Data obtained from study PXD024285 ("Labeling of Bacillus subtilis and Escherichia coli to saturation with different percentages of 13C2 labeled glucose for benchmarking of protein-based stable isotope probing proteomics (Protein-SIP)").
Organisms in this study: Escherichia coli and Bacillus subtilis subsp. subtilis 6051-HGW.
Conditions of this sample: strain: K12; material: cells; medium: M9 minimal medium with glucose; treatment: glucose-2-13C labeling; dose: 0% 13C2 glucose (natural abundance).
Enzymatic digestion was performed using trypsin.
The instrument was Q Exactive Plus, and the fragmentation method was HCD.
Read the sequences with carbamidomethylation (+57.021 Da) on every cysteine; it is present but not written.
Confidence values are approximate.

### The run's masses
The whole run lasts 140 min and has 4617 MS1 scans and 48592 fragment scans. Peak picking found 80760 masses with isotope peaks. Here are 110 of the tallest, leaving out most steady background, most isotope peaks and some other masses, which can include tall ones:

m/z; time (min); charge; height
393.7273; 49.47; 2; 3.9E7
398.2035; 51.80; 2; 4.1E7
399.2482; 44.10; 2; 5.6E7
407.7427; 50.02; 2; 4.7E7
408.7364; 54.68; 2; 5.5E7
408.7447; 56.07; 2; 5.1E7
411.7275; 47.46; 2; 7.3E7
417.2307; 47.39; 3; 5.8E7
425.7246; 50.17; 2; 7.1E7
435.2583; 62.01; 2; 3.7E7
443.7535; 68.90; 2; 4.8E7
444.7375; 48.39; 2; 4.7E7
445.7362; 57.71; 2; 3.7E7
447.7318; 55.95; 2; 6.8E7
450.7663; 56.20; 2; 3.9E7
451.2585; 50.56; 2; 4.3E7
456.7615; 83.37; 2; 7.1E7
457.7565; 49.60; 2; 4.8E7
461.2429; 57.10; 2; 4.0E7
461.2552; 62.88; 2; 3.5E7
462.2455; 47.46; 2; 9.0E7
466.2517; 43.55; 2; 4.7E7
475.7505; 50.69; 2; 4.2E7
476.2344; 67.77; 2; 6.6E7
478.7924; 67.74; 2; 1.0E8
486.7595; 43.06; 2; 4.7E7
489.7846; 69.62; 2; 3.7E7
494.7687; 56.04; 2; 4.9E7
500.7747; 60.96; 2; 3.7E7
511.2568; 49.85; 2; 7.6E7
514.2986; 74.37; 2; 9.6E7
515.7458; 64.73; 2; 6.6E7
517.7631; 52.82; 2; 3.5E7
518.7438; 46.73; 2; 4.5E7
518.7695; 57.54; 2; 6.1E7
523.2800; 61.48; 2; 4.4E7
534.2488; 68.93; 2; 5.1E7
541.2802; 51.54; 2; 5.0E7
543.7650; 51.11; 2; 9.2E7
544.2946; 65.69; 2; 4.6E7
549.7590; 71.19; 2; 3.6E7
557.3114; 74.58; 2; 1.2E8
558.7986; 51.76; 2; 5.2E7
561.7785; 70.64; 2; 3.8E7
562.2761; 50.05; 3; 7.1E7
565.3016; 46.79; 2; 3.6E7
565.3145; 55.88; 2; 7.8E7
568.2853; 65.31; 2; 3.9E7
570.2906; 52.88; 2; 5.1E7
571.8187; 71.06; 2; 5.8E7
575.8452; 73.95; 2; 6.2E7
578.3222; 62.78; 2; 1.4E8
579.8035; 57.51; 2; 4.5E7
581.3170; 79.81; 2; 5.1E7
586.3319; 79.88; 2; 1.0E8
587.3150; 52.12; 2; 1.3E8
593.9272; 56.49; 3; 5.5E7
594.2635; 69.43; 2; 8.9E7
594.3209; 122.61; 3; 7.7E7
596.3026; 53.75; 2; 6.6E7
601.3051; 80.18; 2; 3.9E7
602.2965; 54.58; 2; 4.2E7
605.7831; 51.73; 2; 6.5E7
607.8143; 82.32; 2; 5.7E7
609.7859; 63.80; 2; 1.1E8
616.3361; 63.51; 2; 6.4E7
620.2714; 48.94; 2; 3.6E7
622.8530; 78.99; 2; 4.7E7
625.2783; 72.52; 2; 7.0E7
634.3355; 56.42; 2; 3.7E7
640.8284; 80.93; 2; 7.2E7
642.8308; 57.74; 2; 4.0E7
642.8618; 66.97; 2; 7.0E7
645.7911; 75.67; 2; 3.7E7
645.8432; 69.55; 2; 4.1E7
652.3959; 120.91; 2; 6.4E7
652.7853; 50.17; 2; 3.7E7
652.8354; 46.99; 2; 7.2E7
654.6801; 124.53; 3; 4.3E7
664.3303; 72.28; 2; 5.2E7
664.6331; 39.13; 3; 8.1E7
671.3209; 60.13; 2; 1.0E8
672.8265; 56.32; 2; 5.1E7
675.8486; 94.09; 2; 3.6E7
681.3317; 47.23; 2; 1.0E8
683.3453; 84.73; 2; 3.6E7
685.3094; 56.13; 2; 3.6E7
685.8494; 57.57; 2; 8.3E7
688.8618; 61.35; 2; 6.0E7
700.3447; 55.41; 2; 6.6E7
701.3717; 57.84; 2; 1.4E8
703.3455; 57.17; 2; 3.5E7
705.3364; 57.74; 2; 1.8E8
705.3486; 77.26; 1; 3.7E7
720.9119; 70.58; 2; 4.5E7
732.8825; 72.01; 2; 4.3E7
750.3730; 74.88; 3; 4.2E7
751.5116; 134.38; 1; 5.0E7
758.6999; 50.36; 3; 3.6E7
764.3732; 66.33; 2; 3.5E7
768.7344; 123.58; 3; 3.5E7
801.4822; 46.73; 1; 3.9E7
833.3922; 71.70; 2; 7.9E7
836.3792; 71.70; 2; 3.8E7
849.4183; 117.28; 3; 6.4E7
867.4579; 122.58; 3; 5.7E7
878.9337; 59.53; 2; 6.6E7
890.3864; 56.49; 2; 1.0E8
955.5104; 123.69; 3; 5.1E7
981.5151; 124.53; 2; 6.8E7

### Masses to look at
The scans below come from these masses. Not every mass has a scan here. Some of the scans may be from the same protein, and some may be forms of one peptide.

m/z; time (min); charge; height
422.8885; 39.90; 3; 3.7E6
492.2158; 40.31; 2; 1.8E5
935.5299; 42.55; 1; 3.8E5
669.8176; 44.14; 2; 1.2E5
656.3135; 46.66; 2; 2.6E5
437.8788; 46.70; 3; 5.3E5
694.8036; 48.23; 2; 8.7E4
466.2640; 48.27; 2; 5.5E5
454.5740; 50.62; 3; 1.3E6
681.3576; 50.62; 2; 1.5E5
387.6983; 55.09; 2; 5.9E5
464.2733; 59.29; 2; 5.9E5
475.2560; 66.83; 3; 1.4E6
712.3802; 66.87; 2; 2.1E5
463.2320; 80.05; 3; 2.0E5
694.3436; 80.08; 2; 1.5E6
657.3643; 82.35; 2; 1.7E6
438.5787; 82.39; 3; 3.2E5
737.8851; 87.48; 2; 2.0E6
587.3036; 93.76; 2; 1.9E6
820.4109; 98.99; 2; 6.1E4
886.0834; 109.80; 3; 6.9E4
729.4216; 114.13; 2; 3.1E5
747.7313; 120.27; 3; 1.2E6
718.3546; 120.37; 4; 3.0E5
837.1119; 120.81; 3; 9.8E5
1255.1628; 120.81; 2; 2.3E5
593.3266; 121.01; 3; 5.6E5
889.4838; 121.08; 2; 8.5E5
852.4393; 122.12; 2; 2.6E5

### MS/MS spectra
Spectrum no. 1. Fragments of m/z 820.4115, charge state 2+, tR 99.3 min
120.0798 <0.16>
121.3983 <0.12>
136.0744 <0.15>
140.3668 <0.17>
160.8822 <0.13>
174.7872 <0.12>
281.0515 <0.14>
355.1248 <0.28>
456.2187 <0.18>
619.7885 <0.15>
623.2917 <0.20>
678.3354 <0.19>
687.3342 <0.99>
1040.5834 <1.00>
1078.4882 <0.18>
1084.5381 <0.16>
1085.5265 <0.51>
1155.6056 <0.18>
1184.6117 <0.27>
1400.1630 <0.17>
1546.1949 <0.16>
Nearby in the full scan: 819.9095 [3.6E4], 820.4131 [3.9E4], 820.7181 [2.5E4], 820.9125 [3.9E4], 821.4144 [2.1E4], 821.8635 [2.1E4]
Peaks accounted for: no assignments
Rank 1: unassigned

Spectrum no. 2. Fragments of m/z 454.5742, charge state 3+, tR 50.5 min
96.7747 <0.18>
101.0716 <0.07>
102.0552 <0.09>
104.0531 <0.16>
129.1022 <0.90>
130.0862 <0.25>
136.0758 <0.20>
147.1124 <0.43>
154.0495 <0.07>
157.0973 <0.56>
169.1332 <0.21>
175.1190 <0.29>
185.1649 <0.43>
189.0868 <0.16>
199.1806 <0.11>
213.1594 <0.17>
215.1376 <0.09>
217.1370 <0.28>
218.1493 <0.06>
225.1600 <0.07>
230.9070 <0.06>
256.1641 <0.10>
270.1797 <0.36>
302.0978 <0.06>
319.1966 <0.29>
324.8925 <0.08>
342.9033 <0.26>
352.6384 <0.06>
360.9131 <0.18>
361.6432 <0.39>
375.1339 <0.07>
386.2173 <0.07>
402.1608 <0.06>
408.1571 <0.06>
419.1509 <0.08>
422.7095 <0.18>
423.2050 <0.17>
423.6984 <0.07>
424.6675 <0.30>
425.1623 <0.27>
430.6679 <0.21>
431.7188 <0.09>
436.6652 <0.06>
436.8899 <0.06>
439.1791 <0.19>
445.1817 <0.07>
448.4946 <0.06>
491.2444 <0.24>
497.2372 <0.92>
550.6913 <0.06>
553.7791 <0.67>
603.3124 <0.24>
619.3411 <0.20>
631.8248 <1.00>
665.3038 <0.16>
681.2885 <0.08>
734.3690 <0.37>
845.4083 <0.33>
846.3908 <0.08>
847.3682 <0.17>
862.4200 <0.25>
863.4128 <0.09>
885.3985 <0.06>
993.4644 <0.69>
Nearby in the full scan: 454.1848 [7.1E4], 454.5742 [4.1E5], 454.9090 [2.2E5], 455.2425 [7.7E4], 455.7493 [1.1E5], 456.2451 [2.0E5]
Peaks accounted for:
  631.8248 y12++
  497.2372 y9++
  129.1022 a2
  993.4644 y9
  553.7791 y10++
  157.0973 b2
  185.1649 internal VI-CO
  147.1124 y1
  734.3690 y7
  270.1797 internal GVI
  845.4083 y8-NH3
  319.1966 y3
  862.4200 y8
  130.0862 y1-NH3
  603.3124 y11++
  491.2444 y5
  619.3411 y6
  422.7095 y8-H2O++
  213.1594 internal VI
  423.2050 y8-NH3++
  104.0531 Imm-M
  256.1641 b3
  431.7188 y8++
  101.0716 Imm-Q
  375.1339 internal MQD
  218.1493 y2
Rank 1: VGVIMQDKGDTAK, 0.99
From: Cell division coordinator CpoB (cpoB, P45955)

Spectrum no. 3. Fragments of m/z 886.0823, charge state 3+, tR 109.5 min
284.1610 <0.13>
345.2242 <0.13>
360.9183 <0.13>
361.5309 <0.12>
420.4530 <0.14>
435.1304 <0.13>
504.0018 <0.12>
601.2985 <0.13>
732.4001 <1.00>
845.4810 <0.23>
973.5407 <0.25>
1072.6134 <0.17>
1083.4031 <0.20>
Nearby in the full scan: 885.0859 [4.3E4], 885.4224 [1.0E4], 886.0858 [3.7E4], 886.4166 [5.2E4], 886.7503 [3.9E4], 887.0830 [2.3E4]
Peaks accounted for:
  732.4001 y7
  973.5407 y9
  845.4810 y8
  1083.4031 b9
  1072.6134 y10
  345.2242 y3
  601.2985 internal PVSSMV
  435.1304 b3-NH3
  284.1610 internal PVS
Rank 1: QYCPVCGSMPVSSMVQIGTTQGLR, 0.90
From: Protein FdhE (fdhE, P13024)

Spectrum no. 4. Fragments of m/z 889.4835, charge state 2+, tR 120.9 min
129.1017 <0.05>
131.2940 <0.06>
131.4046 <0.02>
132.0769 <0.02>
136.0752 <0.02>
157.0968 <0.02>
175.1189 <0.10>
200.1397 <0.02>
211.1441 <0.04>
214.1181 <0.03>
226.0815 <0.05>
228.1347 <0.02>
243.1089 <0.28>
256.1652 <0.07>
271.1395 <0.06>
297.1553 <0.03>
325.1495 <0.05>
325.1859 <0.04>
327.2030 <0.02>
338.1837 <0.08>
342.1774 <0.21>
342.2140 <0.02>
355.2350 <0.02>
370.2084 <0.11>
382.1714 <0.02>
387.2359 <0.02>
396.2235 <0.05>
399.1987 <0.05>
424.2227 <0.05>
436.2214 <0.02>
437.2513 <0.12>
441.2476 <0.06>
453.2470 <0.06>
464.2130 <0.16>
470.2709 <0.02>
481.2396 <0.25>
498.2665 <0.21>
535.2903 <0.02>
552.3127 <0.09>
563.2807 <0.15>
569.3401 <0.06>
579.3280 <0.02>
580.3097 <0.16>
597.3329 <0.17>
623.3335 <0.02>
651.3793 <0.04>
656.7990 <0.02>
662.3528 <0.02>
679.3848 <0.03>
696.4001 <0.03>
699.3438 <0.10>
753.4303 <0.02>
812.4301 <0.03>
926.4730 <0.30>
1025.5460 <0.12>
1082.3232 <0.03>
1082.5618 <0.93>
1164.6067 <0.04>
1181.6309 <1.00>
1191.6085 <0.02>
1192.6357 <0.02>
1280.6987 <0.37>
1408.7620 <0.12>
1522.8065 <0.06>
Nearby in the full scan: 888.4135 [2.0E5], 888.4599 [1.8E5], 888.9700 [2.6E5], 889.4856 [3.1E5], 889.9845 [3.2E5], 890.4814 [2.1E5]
Peaks accounted for:
  1181.6309 y10
  1082.5618 y9
  1280.6987 y11
  926.4730 y7
  243.1089 internal NQ
  481.2396 b5-NH3
  342.1774 internal VNQ
  498.2665 b5
  597.3329 b6
  580.3097 b6-NH3
  1025.5460 y8
  437.2513 y3
  1408.7620 y12
  370.2084 b4
  699.3438 y5
  175.1189 y1
  338.1837 y2
  256.1652 b3
  441.2476 internal VNQV
  569.3401 a6
  271.1395 internal GVN
  1522.8065 y13
  399.1987 internal GVNQ
  129.1017 a2
  1164.6067 y10-NH3
  214.1181 internal VN
  696.4001 b7
  679.3848 b7-NH3
  812.4301 y6
  753.4303 b8
  157.0968 b2
  579.3280 b6-H2O
  136.0752 Imm-Y
  470.2709 a5
  327.2030 internal QVV
  200.1397 internal QV-CO
  355.2350 internal VVGV
  228.1347 internal QV
  342.2140 a4
Rank 1: VGVNQVVGVNLFDVYR, 0.99
From: Phenylalanine--tRNA ligase beta subunit (pheT, P07395)

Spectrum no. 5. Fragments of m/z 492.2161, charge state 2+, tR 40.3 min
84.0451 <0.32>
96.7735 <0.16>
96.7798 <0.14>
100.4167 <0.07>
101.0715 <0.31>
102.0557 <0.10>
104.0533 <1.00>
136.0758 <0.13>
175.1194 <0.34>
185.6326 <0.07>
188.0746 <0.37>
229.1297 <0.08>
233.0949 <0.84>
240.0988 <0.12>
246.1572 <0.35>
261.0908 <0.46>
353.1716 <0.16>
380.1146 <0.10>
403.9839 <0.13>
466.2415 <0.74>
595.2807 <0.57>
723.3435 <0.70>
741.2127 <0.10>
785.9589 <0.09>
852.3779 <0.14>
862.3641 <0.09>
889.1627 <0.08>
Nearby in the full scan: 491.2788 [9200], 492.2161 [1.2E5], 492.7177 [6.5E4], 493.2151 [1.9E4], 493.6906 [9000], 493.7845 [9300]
Peaks accounted for:
  104.0533 Imm-M
  233.0949 a2
  466.2415 y4
  723.3435 y6
  595.2807 y5
  261.0908 b2
  246.1572 y2
  175.1194 y1
  84.0451 Imm-E-H2O
  101.0715 Imm-Q
  353.1716 y6-H2O++
  852.3779 y7
  136.0758 Imm-Y
  102.0557 Imm-E
  229.1297 y2-NH3
Rank 1: MEQEGYAR, 0.99
From: Protein FdhE (fdhE, P13024)

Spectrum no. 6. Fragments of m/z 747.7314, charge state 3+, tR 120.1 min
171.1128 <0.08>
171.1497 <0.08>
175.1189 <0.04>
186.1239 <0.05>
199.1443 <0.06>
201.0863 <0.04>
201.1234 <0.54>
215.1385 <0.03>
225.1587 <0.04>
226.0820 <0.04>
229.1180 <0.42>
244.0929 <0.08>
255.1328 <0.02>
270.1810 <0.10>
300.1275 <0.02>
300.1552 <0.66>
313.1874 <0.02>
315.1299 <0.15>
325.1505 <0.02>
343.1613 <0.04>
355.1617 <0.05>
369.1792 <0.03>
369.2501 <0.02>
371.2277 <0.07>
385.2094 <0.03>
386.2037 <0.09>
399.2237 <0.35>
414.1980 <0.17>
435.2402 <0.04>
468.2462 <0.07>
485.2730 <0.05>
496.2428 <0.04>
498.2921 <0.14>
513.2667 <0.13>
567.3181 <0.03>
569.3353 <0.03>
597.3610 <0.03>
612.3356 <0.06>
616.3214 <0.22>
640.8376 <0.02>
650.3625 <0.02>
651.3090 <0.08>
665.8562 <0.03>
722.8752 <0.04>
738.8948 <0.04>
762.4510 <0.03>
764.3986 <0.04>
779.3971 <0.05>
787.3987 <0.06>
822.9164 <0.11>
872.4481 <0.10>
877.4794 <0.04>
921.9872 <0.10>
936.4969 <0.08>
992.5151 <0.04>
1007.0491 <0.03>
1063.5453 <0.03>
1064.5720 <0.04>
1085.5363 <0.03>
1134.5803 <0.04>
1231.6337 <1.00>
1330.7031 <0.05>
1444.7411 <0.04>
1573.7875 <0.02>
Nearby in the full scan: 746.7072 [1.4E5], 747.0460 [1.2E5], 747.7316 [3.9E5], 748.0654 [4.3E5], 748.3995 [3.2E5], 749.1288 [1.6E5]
Peaks accounted for:
  1231.6337 y11
  300.1552 b3
  201.1234 a2
  229.1180 b2
  399.2237 b4
  616.3214 y11++
  414.1980 internal VAEN
  315.1299 internal AEN
  498.2921 b5
  822.9164 y15++
  872.4481 y16++
  921.9872 y17++
  270.1810 internal AVV
  171.1497 internal VV-CO
  244.0929 internal EN
  651.3090 y5
  171.1128 internal AV
  371.2277 a4
  468.2462 internal PAADI
  199.1443 internal VV
  787.3987 y14++
  1330.7031 y12
  355.1617 internal PAAD
  877.4794 y7
  1444.7411 y13
  764.3986 y6
  201.0863 internal AE
  435.2402 y3
  1134.5803 y10
  226.0820 internal EN-H2O
  992.5151 y8
  343.1613 internal ENV
  722.8752 y13++
  665.8562 y12++
  597.3610 b6
  1063.5453 y9
  325.1505 internal ENV-H2O
  369.2501 internal AVVV
  1573.7875 y14
Rank 1: DIAVVVAENVPAADILSECKK, 0.99
From: Phenylalanine--tRNA ligase beta subunit (pheT, P07395)

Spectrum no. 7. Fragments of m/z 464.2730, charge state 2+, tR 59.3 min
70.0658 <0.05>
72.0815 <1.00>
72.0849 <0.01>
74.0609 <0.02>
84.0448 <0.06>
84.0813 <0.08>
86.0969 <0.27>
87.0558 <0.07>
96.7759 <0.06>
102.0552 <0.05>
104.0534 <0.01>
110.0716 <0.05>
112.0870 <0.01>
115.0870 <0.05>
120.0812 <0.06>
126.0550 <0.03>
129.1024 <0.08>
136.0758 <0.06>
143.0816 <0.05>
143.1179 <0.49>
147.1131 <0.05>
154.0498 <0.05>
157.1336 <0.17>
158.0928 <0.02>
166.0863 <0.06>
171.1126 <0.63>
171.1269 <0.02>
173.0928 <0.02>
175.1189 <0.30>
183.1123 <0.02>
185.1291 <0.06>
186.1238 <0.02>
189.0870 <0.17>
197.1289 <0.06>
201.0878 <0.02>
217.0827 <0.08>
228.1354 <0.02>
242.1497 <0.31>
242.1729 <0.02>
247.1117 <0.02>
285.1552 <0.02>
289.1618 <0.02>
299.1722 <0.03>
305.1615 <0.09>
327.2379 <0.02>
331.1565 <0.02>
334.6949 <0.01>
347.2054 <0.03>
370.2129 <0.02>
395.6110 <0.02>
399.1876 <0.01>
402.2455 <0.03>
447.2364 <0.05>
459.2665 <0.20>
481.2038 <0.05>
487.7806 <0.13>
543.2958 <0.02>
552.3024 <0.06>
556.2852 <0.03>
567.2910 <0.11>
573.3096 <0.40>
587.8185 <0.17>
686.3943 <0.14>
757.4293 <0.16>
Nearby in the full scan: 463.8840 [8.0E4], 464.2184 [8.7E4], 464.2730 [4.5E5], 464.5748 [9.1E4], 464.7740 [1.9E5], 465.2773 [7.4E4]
Peaks accounted for:
  72.0815 Imm-V
  171.1126 b2
  143.1179 a2
  573.3096 y5
  242.1497 b3
  175.1189 y1
  86.0969 Imm-L/I
  459.2665 y4
  157.1336 internal AL-CO
  757.4293 y7
  686.3943 y6
  87.0558 Imm-N
  185.1291 internal AL
  143.0816 internal AA
  115.0870 internal AA-CO
  556.2852 y5-NH3
  402.2455 y3
  299.1722 internal ALN
  289.1618 y2
  158.0928 y1-NH3
  285.1552 internal LNG
  228.1354 internal LN
  112.0870 Imm-R-NH3
Rank 1: VAALNGLNR, 0.99
From: Soluble pyridine nucleotide transhydrogenase (sthA, Q8X727)

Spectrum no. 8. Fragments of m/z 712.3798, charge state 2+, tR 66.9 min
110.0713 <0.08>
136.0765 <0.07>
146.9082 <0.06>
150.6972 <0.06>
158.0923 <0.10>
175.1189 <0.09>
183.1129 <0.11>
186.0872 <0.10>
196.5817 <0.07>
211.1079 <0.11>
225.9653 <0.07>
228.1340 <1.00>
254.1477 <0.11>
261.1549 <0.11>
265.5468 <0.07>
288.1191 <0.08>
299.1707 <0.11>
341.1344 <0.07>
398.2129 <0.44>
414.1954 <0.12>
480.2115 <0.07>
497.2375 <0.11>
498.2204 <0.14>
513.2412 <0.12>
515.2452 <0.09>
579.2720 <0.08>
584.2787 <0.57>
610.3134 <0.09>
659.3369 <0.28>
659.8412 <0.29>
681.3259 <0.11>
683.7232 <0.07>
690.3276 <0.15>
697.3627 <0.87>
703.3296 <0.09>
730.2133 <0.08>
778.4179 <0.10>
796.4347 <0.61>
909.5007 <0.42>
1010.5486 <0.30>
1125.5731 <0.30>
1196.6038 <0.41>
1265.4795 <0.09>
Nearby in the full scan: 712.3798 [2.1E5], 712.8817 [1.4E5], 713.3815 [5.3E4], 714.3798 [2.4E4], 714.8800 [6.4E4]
Peaks accounted for:
  228.1340 b2
  697.3627 y6
  796.4347 y7
  584.2787 y5
  398.2129 y3
  909.5007 y8
  1196.6038 y11
  1125.5731 y10
  1010.5486 y9
  498.2204 b5-NH3
  513.2412 y4
  414.1954 b4
  497.2375 b5-H2O
  299.1707 b3
  211.1079 b2-NH3
  261.1549 y2
  158.0923 internal NA-CO
  186.0872 internal NA
  778.4179 y7-H2O
  610.3134 b6-H2O
  515.2452 b5
  288.1191 internal ADT
  110.0713 Imm-H
Rank 1: LNADTLVIADHNK, 0.99
From: Phenylalanine--tRNA ligase beta subunit (pheT, P07395)

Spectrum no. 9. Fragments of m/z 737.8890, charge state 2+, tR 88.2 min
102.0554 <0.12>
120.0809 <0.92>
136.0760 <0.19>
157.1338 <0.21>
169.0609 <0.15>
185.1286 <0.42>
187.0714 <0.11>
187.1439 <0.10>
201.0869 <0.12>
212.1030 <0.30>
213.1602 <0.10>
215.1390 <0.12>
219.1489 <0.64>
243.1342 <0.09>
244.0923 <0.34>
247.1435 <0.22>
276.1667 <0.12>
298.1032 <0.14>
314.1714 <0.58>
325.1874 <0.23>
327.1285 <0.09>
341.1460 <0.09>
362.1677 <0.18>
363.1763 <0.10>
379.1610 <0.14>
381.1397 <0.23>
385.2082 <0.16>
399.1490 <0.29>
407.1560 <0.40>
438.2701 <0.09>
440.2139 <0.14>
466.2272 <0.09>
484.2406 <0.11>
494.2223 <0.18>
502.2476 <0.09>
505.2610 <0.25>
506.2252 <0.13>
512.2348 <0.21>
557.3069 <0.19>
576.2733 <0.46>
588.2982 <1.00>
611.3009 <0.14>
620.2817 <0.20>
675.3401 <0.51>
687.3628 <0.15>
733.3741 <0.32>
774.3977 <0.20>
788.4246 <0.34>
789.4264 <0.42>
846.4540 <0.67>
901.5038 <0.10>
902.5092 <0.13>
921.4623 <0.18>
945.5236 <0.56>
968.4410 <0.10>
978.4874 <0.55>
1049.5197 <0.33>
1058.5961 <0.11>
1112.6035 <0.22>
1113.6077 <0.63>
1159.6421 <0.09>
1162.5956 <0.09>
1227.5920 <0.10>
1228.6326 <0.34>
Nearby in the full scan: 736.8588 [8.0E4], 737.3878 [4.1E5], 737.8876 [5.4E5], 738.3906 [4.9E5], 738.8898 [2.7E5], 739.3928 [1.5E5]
Peaks accounted for:
  846.4540 y8
  945.5236 y9
  733.3741 y7
  399.1490 b4-H2O
  505.2610 y5
  512.2348 b5-H2O
  620.2817 y6
  169.0609 b2-H2O
  298.1032 b3-H2O
  611.3009 b6-H2O
  102.0554 a1
  1058.5961 y10
  187.0714 b2
  1159.6421 y11
Rank 1: EGETLVLLDGTEAK, 0.99
From: Phenylalanine--tRNA ligase beta subunit (pheT, P07395)
Probable co-eluting peptide: IAELAGFSVPENTK, charge 2, m/z 738.39; its peaks: b2 185.1286, b3 314.1714, y5 588.2982, y6 687.3628, y7 774.3977, y8 921.4623, y9 978.4874, y10 1049.5197

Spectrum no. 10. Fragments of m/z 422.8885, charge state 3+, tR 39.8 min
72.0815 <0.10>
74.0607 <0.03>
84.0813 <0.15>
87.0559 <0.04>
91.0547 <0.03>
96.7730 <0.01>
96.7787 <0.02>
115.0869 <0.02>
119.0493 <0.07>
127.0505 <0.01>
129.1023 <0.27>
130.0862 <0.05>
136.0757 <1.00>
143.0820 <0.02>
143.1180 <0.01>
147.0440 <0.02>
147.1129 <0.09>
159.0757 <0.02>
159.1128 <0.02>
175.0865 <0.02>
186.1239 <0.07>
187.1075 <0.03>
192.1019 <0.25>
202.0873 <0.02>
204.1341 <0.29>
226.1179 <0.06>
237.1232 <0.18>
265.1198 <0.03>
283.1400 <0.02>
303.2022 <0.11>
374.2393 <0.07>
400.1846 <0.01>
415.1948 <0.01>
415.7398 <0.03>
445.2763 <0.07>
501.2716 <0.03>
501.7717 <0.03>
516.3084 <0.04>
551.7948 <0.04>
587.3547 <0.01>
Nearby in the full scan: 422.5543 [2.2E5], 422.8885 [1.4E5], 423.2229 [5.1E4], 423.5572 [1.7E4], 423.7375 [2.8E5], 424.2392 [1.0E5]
Peaks accounted for:
  136.0757 Imm-Y
  204.1341 y2
  129.1023 y1-H2O
  237.1232 a2
  84.0813 Imm-K-NH3
  303.2022 y3
  72.0815 Imm-V
  147.1129 y1
  445.2763 y5
  374.2393 y4
  186.1239 y2-H2O
  130.0862 y1-NH3
  551.7948 y12++
  87.0559 Imm-N
  516.3084 y6
  265.1198 b2
  415.7398 y9++
  501.7717 y11++ isotope
  501.2716 y11++
  74.0607 y1++
  187.1075 y2-NH3
  143.0820 internal AA
  115.0869 internal AA-CO
  159.0757 internal TG
  587.3547 y7
  415.1948 internal GNKD
Rank 1: YTGNKDAAAAVGK at M+1, 0.90
From: Large ribosomal subunit protein uL18 (rplR, P0C020)

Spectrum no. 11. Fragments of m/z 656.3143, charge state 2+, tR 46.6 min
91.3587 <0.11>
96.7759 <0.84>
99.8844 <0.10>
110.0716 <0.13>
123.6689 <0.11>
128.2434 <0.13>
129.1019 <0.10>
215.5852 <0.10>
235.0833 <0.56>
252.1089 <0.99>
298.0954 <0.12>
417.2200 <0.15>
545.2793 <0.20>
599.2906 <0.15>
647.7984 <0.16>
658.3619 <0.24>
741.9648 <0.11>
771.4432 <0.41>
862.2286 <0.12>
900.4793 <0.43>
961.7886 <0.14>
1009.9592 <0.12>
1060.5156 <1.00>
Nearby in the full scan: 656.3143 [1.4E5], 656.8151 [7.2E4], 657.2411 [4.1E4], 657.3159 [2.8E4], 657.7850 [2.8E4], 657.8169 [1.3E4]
Peaks accounted for:
  1060.5156 y9
  252.1089 b2
  235.0833 b2-NH3
  900.4793 y8
  771.4432 y7
  658.3619 y6
  545.2793 y5
  647.7984 precursor-NH3++
  599.2906 y10++
  417.2200 y4
  110.0716 Imm-H
  298.0954 internal HC
Rank 1: NHCEILQGNAR, 0.99
From: Soluble pyridine nucleotide transhydrogenase (sthA, Q8X727)

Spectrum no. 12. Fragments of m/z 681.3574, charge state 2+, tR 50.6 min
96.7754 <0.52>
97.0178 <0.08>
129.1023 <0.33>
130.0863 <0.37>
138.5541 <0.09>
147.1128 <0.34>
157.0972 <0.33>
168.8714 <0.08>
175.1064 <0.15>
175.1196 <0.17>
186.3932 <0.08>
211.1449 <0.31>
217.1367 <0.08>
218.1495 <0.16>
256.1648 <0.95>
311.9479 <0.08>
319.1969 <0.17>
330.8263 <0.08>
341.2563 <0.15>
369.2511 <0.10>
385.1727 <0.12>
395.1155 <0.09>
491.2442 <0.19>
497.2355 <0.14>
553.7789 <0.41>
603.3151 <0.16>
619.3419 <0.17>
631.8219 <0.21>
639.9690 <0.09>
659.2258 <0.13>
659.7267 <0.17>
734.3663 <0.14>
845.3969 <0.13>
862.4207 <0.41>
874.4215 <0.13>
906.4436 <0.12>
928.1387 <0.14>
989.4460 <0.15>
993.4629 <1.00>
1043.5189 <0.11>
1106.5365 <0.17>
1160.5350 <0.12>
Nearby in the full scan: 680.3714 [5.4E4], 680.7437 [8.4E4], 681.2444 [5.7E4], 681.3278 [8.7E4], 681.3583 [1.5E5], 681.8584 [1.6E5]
Same neutral mass as scan 2, at another charge and at about the same time. Shared peaks include that scan's y6, y7, y8, y9, y9++, y10++, y11++ and y12++.
Peaks accounted for:
  993.4629 y9
  256.1648 b3
  862.4207 y8
  553.7789 y10++
  130.0863 y1-NH3
  147.1128 y1
  157.0972 b2
  129.1023 a2
  631.8219 y12++
  491.2442 y5
  319.1969 y3
  1106.5365 y10
  619.3419 y6
  603.3151 y11++
  218.1495 y2
  341.2563 a4
  497.2355 y9++
  734.3663 y7
  845.3969 y8-NH3
  1043.5189 b10
  369.2511 b4
Rank 1: VGVIMQDKGDTAK, 0.99
From: Cell division coordinator CpoB (cpoB, P45955)

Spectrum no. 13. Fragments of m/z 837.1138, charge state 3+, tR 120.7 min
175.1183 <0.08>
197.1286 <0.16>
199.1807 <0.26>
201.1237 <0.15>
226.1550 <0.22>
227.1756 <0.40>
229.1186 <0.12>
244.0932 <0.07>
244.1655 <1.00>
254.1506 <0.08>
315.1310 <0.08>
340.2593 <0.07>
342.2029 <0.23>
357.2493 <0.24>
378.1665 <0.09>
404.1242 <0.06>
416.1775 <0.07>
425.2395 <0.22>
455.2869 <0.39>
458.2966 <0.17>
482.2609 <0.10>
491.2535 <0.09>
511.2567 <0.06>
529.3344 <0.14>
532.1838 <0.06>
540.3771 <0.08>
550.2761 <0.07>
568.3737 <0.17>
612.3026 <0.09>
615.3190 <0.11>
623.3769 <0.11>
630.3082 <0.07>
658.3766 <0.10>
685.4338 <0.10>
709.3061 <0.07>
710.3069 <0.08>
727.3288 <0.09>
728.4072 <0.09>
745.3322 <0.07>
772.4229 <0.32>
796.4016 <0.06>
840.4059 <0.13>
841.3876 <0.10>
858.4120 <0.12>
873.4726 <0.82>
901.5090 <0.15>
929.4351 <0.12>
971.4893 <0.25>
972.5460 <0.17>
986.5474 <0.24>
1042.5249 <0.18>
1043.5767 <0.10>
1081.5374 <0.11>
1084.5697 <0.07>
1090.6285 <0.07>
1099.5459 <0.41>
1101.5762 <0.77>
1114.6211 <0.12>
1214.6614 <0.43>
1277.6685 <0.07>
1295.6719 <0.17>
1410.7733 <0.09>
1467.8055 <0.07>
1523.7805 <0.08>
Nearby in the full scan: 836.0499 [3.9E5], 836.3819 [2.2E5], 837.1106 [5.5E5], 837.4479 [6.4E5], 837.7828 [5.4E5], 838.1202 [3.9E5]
Peaks accounted for:
  244.1655 y2
  873.4726 y8
  1101.5762 y10
  1214.6614 y11
  1099.5459 b11
  227.1756 b2
  455.2869 b4
  772.4229 y7
  199.1807 a2
  971.4893 b9
  357.2493 y3
  986.5474 y9
  342.2029 internal LID
  226.1550 y2-H2O
  425.2395 internal PVID
  1042.5249 b10
  568.3737 b5
  458.2966 y4
  1295.6719 b13
  197.1286 internal PV
  201.1237 internal ID-CO
  529.3344 y5
  229.1186 internal ID
  1081.5374 b11-H2O
  658.3766 y6
  1410.7733 y13
  728.4072 b6
  315.1310 internal NEA
  540.3771 a5
  1523.7805 b15
  254.1506 internal GPV
  340.2593 b3
  1467.8055 y14
  416.1775 internal TNEA
  244.0932 internal NE
  1277.6685 b13-H2O
  404.1242 internal CGGE
Rank 1: LLIDICGGEAGPVIDITNEATLPK, 0.99
From: Phenylalanine--tRNA ligase beta subunit (pheT, P07395)
Probable co-eluting peptide: GVTPVHFDSANDGVAAASEAVNLLR, charge 3, m/z 837.42; its peaks: y1 175.1183, y6 685.4338, y8 901.5090, y9 972.5460, y11 1114.6211

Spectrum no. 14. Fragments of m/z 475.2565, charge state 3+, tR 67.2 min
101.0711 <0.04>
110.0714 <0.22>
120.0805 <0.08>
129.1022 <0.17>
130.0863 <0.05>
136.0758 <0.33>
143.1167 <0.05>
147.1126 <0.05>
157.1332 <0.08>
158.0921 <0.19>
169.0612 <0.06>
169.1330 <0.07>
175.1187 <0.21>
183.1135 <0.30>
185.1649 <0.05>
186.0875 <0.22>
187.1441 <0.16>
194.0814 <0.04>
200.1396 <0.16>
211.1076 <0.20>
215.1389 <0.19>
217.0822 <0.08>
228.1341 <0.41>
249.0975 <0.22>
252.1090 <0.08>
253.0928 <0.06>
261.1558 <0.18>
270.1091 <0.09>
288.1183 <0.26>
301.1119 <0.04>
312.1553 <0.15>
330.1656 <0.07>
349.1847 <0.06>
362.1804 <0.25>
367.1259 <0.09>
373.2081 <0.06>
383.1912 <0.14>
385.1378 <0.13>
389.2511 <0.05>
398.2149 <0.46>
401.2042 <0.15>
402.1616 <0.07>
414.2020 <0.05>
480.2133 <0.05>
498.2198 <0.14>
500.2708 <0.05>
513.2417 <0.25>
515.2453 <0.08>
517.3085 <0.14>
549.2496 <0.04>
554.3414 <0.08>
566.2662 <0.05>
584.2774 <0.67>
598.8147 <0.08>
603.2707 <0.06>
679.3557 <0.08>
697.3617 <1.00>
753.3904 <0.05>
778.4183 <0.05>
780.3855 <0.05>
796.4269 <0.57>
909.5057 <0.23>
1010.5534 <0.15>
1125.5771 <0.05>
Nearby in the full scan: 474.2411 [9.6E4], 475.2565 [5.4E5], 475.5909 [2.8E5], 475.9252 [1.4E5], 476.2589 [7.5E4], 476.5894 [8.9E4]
The same neutral mass as scan 8, in a different charge state and at about the same time. Recurring here: that scan's y3, y4, y5, y6, y7, y8, y9 and y10.
Peaks accounted for:
  697.3617 y6
  584.2774 y5
  796.4269 y7
  398.2149 y3
  228.1341 b2
  288.1183 internal ADT
  513.2417 y4
  909.5057 y8
  110.0714 Imm-H
  186.0875 internal NA
  211.1076 b2-NH3
  215.1389 internal TL
  158.0921 internal NA-CO
  261.1558 y2
  129.1022 y1-H2O
  200.1396 a2
  187.1441 internal TL-CO
  401.2042 internal ADTL
  312.1553 internal DTL-H2O
  1010.5534 y9
  498.2198 b5-NH3
  270.1091 internal ADT-H2O
  515.2453 b5
  598.8147 y11++
  217.0822 internal DT
  679.3557 y6-H2O
  252.1090 internal HN
  330.1656 internal DTL
  402.1616 internal NADT
  253.0928 internal DH
  349.1847 y6++
  566.2662 y5-H2O
  1125.5771 y10
  130.0863 y1-NH3
  778.4183 y7-H2O
  414.2020 b4
  147.1126 y1
  301.1119 internal NAD
Rank 1: LNADTLVIADHNK, 0.99
From: Phenylalanine--tRNA ligase beta subunit (pheT, P07395)

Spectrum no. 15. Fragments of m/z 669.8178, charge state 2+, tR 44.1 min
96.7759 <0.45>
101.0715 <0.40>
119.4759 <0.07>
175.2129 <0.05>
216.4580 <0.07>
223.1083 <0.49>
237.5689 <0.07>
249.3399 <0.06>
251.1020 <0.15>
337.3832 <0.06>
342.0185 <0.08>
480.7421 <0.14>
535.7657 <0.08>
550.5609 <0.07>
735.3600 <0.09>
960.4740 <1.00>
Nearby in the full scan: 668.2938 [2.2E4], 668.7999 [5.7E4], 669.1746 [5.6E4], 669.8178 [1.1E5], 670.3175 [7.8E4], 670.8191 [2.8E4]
Peaks accounted for:
  960.4740 y9
  223.1083 a2
  101.0715 Imm-Q
  251.1020 b2
  480.7421 y9++
  735.3600 y7
  535.7657 y10-H2O++
Rank 1: SYQPQTEAATSR, 0.90
From: 2-hydroxy-6-oxononadienedioate/2-hydroxy-6-oxononatrienedioate hydrolase (mhpC, Q8X5K0)

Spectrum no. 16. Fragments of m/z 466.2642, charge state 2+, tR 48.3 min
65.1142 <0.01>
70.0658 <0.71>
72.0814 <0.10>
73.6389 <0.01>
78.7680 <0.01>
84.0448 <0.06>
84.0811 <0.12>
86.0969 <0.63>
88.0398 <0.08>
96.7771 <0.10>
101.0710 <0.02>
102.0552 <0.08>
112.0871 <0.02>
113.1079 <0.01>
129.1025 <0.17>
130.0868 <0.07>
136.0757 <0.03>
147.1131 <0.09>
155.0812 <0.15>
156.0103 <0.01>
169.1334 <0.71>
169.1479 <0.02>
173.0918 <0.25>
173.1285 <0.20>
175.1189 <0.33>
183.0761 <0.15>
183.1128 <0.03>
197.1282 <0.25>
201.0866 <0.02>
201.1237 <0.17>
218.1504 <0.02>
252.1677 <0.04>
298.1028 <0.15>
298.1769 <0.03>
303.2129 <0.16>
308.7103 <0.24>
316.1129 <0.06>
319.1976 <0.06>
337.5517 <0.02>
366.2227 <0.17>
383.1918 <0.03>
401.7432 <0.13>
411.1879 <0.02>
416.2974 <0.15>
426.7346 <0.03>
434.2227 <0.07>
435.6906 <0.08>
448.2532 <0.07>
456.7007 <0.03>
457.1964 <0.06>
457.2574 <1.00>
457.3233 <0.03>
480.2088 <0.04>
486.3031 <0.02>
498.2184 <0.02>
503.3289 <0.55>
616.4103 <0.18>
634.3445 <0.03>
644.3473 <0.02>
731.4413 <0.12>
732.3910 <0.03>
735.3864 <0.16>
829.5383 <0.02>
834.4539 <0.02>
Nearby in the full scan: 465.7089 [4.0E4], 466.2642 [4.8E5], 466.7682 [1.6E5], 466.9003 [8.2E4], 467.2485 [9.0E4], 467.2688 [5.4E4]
Peaks accounted for:
  457.2574 precursor-H2O++
  86.0969 Imm-L/I
  503.3289 y4
  175.1189 y1
  173.0918 a2
  308.7103 y5++
  173.1285 internal LS-CO
  616.4103 y5
  366.2227 y6++
  201.1237 internal LS
  303.2129 y2
  416.2974 y3
  298.1028 b3-H2O
  183.0761 b2-H2O
  401.7432 y7++
  84.0811 Imm-K-NH3
  731.4413 y6
  88.0398 Imm-D
  102.0552 a1
  316.1129 b3
  84.0448 Imm-E-H2O
  252.1677 y4++
  183.1128 internal LS-H2O
  498.2184 b5-H2O
  112.0871 Imm-R-NH3
  411.1879 b4-H2O
  486.3031 y4-NH3
  201.0866 b2
Rank 1: EADLSLKR, 0.99
From: Phenylalanine--tRNA ligase beta subunit (pheT, P07395)

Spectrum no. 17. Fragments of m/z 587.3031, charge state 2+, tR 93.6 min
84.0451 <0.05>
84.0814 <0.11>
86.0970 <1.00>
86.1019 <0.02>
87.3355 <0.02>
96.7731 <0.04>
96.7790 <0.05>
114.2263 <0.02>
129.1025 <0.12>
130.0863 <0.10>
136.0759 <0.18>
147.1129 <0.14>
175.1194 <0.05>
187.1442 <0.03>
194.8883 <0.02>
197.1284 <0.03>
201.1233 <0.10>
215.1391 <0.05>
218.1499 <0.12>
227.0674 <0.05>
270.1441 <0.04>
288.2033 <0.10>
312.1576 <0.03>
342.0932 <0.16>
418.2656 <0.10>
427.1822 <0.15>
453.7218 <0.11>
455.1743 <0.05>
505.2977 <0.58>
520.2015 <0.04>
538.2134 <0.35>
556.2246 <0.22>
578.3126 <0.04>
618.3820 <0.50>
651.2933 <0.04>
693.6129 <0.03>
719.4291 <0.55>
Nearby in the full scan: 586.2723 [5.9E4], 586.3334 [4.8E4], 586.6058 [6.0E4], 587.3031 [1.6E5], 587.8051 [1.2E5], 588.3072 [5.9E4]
Peaks accounted for: no assignments
Rank 1: unidentified

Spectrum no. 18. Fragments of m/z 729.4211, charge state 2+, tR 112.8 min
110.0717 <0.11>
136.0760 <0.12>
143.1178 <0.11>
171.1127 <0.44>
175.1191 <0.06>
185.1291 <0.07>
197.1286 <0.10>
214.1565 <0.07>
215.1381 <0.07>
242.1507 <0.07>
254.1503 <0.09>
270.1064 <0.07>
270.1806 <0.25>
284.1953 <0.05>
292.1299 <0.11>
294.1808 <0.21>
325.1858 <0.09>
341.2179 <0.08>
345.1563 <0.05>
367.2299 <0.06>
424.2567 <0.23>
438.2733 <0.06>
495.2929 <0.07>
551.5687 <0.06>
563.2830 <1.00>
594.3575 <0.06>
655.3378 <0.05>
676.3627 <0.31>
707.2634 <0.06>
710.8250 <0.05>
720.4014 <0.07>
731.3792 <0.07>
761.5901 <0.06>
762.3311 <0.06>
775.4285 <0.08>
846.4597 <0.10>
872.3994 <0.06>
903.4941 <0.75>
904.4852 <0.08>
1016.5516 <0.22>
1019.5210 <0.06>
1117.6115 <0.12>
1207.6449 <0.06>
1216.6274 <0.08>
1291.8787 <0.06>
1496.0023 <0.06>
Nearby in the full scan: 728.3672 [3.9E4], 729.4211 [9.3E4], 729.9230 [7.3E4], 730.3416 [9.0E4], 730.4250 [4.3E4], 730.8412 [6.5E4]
Peaks accounted for:
  563.2830 y5
  903.4941 y9
  171.1127 b2
  676.3627 y6
  270.1806 b3
  424.2567 b5-H2O
  294.1808 y2
  1117.6115 y11
  143.1178 a2
  197.1286 internal TI-H2O
  846.4597 y8
  775.4285 y7
  341.2179 b4
  270.1064 internal PGD
  215.1381 internal TI
  242.1507 internal AVA
  594.3575 b7-H2O
  284.1953 internal AVL
Rank 1: VAVATIGAVLPGDFK, 0.99
From: Phenylalanine--tRNA ligase beta subunit (pheT, P07395)

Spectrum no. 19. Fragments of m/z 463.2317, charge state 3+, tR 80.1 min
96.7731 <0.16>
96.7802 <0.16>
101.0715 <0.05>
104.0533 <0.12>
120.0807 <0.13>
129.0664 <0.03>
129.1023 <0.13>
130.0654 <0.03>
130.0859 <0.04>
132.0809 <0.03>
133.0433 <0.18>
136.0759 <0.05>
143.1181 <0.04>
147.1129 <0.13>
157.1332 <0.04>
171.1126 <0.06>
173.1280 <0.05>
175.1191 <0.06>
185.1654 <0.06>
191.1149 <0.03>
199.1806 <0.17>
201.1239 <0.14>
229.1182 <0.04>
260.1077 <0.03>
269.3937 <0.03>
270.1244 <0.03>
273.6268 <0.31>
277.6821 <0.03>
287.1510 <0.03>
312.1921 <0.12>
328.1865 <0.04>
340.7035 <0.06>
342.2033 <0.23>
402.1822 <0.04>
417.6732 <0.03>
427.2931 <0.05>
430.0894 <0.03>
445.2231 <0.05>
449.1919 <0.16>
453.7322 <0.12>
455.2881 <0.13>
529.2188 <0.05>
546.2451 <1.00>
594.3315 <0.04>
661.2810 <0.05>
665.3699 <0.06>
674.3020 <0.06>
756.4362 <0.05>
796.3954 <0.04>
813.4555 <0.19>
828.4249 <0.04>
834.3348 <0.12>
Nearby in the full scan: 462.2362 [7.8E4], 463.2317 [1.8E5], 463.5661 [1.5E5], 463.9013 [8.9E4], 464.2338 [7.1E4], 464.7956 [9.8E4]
Peaks accounted for:
  546.2451 y4
  273.6268 y4++
  342.2033 b3
  133.0433 Imm-C(cam)
  199.1806 a2
  449.1919 y3
  201.1239 internal LD-CO
  455.2881 b4
  834.3348 y7
  674.3020 y6
  175.1191 y1
  427.2931 a4
  101.0715 internal GA-CO
  529.2188 y4-NH3
  328.1865 internal DIV
  229.1182 internal LD
  260.1077 internal VC
  417.6732 y7++
  129.0664 internal GA
Rank 1: LLDIVCGAPNCR, 0.98
From: Phenylalanine--tRNA ligase beta subunit (pheT, P07395)

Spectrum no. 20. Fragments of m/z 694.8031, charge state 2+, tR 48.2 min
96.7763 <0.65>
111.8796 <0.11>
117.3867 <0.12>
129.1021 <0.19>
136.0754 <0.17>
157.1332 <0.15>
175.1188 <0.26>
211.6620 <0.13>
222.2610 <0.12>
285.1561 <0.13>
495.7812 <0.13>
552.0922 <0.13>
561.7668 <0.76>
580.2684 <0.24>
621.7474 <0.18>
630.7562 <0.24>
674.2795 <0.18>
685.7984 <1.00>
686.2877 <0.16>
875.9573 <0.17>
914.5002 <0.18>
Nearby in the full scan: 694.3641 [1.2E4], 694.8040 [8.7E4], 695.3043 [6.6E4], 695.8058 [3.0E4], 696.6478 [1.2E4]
Peaks accounted for: no assignments
Rank 1: unknown

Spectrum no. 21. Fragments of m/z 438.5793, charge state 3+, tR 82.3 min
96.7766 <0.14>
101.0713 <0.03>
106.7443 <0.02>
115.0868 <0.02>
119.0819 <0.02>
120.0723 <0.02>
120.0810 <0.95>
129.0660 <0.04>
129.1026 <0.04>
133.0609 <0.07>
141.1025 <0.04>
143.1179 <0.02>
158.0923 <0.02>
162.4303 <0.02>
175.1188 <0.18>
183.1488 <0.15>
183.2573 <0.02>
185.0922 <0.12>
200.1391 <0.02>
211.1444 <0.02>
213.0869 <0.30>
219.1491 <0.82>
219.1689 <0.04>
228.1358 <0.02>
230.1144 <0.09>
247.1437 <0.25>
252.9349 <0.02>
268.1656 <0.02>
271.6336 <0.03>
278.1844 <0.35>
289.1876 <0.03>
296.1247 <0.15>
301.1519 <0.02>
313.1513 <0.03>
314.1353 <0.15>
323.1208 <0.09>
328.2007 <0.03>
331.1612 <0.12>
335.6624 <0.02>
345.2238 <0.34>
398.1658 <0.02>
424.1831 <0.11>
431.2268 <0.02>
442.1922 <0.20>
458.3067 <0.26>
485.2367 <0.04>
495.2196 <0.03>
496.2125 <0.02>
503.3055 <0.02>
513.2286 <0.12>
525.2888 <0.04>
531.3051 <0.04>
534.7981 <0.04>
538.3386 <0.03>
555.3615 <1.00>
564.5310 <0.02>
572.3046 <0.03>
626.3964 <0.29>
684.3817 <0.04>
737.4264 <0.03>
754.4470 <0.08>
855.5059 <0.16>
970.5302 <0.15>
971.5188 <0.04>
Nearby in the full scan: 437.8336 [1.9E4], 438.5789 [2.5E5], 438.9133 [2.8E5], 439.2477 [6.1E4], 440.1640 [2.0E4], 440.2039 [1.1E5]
Peaks accounted for:
  555.3615 y5
  120.0810 Imm-F
  219.1491 a2
  278.1844 y5++
  345.2238 y3
  213.0869 internal PD
  626.3964 y6
  458.3067 y4
  247.1437 b2
  442.1922 internal PDTQ
  175.1188 y1
  855.5059 y8
  296.1247 internal PDT-H2O
  970.5302 y9
  183.1488 internal PL-CO
  314.1353 internal PDT
  513.2286 internal PDTQA
  185.0922 internal PD-CO
  230.1144 internal TQ
  754.4470 y7
  525.2888 y10-H2O++
  101.0713 Imm-Q
  538.3386 y5-NH3
  737.4264 y7-NH3
  328.2007 y3-NH3
  158.0923 y1-NH3
  268.1656 internal PLG
  211.1444 internal PL
  301.1519 internal TQA
Rank 1: FVPDTQAPLGIR, 0.99
From: Phenylalanine--tRNA ligase beta subunit (pheT, P07395)

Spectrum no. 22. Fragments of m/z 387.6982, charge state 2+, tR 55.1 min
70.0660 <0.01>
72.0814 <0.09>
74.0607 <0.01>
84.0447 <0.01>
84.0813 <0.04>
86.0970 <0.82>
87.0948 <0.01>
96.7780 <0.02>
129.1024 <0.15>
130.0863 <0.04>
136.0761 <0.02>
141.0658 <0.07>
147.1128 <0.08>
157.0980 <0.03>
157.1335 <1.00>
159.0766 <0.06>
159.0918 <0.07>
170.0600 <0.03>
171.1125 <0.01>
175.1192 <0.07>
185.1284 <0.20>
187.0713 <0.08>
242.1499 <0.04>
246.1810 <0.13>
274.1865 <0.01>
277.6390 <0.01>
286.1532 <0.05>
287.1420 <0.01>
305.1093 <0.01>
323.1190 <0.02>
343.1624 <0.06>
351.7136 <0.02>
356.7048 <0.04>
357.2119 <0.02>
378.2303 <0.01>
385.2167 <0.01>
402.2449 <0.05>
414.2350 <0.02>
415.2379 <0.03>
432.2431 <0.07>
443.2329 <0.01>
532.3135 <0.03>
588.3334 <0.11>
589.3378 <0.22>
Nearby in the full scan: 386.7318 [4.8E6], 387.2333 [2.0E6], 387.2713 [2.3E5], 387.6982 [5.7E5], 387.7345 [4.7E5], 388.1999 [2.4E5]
Peaks accounted for:
  86.0970 Imm-L/I
  588.3334 y5
  187.0713 b2
  175.1192 y1
  159.0918 Imm-W
  159.0766 a2
  286.1532 y5-NH3++
  242.1499 internal AGL
Rank 1: DAGLWGR, 0.50
From: Chorismate pyruvate-lyase (ubiC, Q8XEC3), if the peptide is right

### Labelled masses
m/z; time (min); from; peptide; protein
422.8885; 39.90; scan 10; YTGNKDAAAAVGK at M+1; rplR
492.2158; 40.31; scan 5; MEQEGYAR; fdhE
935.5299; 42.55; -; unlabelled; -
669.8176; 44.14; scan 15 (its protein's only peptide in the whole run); SYQPQTEAATSR; mhpC (rests on one peptide)
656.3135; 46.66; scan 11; NHCEILQGNAR; sthA
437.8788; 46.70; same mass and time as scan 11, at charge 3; NHCEILQGNAR; sthA
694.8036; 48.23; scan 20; unlabelled; -
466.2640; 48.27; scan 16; EADLSLKR; pheT
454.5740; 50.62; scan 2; VGVIMQDKGDTAK; cpoB
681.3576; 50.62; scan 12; VGVIMQDKGDTAK; cpoB
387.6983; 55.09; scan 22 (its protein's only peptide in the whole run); DAGLWGR (uncertain); ubiC, if the peptide is right (rests on one peptide)
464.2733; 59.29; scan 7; VAALNGLNR; sthA
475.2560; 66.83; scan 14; LNADTLVIADHNK; pheT
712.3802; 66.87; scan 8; LNADTLVIADHNK; pheT
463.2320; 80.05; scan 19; LLDIVCGAPNCR; pheT
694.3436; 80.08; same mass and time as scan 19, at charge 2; LLDIVCGAPNCR; pheT
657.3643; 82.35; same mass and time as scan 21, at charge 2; FVPDTQAPLGIR; pheT
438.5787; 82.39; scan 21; FVPDTQAPLGIR; pheT
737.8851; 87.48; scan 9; EGETLVLLDGTEAK; pheT
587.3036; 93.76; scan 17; unlabelled; -
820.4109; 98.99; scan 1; unlabelled; -
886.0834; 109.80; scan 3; QYCPVCGSMPVSSMVQIGTTQGLR; fdhE
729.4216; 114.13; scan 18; VAVATIGAVLPGDFK; pheT
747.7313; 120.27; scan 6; DIAVVVAENVPAADILSECKK; pheT
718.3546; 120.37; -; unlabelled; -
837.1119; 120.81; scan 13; LLIDICGGEAGPVIDITNEATLPK; pheT
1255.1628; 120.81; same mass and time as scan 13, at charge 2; LLIDICGGEAGPVIDITNEATLPK; pheT
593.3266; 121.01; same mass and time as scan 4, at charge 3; VGVNQVVGVNLFDVYR; pheT
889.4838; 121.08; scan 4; VGVNQVVGVNLFDVYR; pheT
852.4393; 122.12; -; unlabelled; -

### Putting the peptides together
- Scans 3 and 5: 2 peptides of Protein FdhE (fdhE, P13024). These scans cover residues 188-211 and 289-296 of its 309 residues.
- Scans 4, 6, 8, 9, 13, 14, 16, 18, 19 and 21: 9 peptides of Phenylalanine--tRNA ligase beta subunit (pheT, P07395). These scans cover residues 74-85, 90-104, 283-309, 379-402, 490-497, 576-587 and 709-745 of its 795 residues.
- Scans 7 and 11: 2 peptides of Soluble pyridine nucleotide transhydrogenase (sthA, Q8X727). These scans cover residues 108-118 and 456-464 of its 466 residues.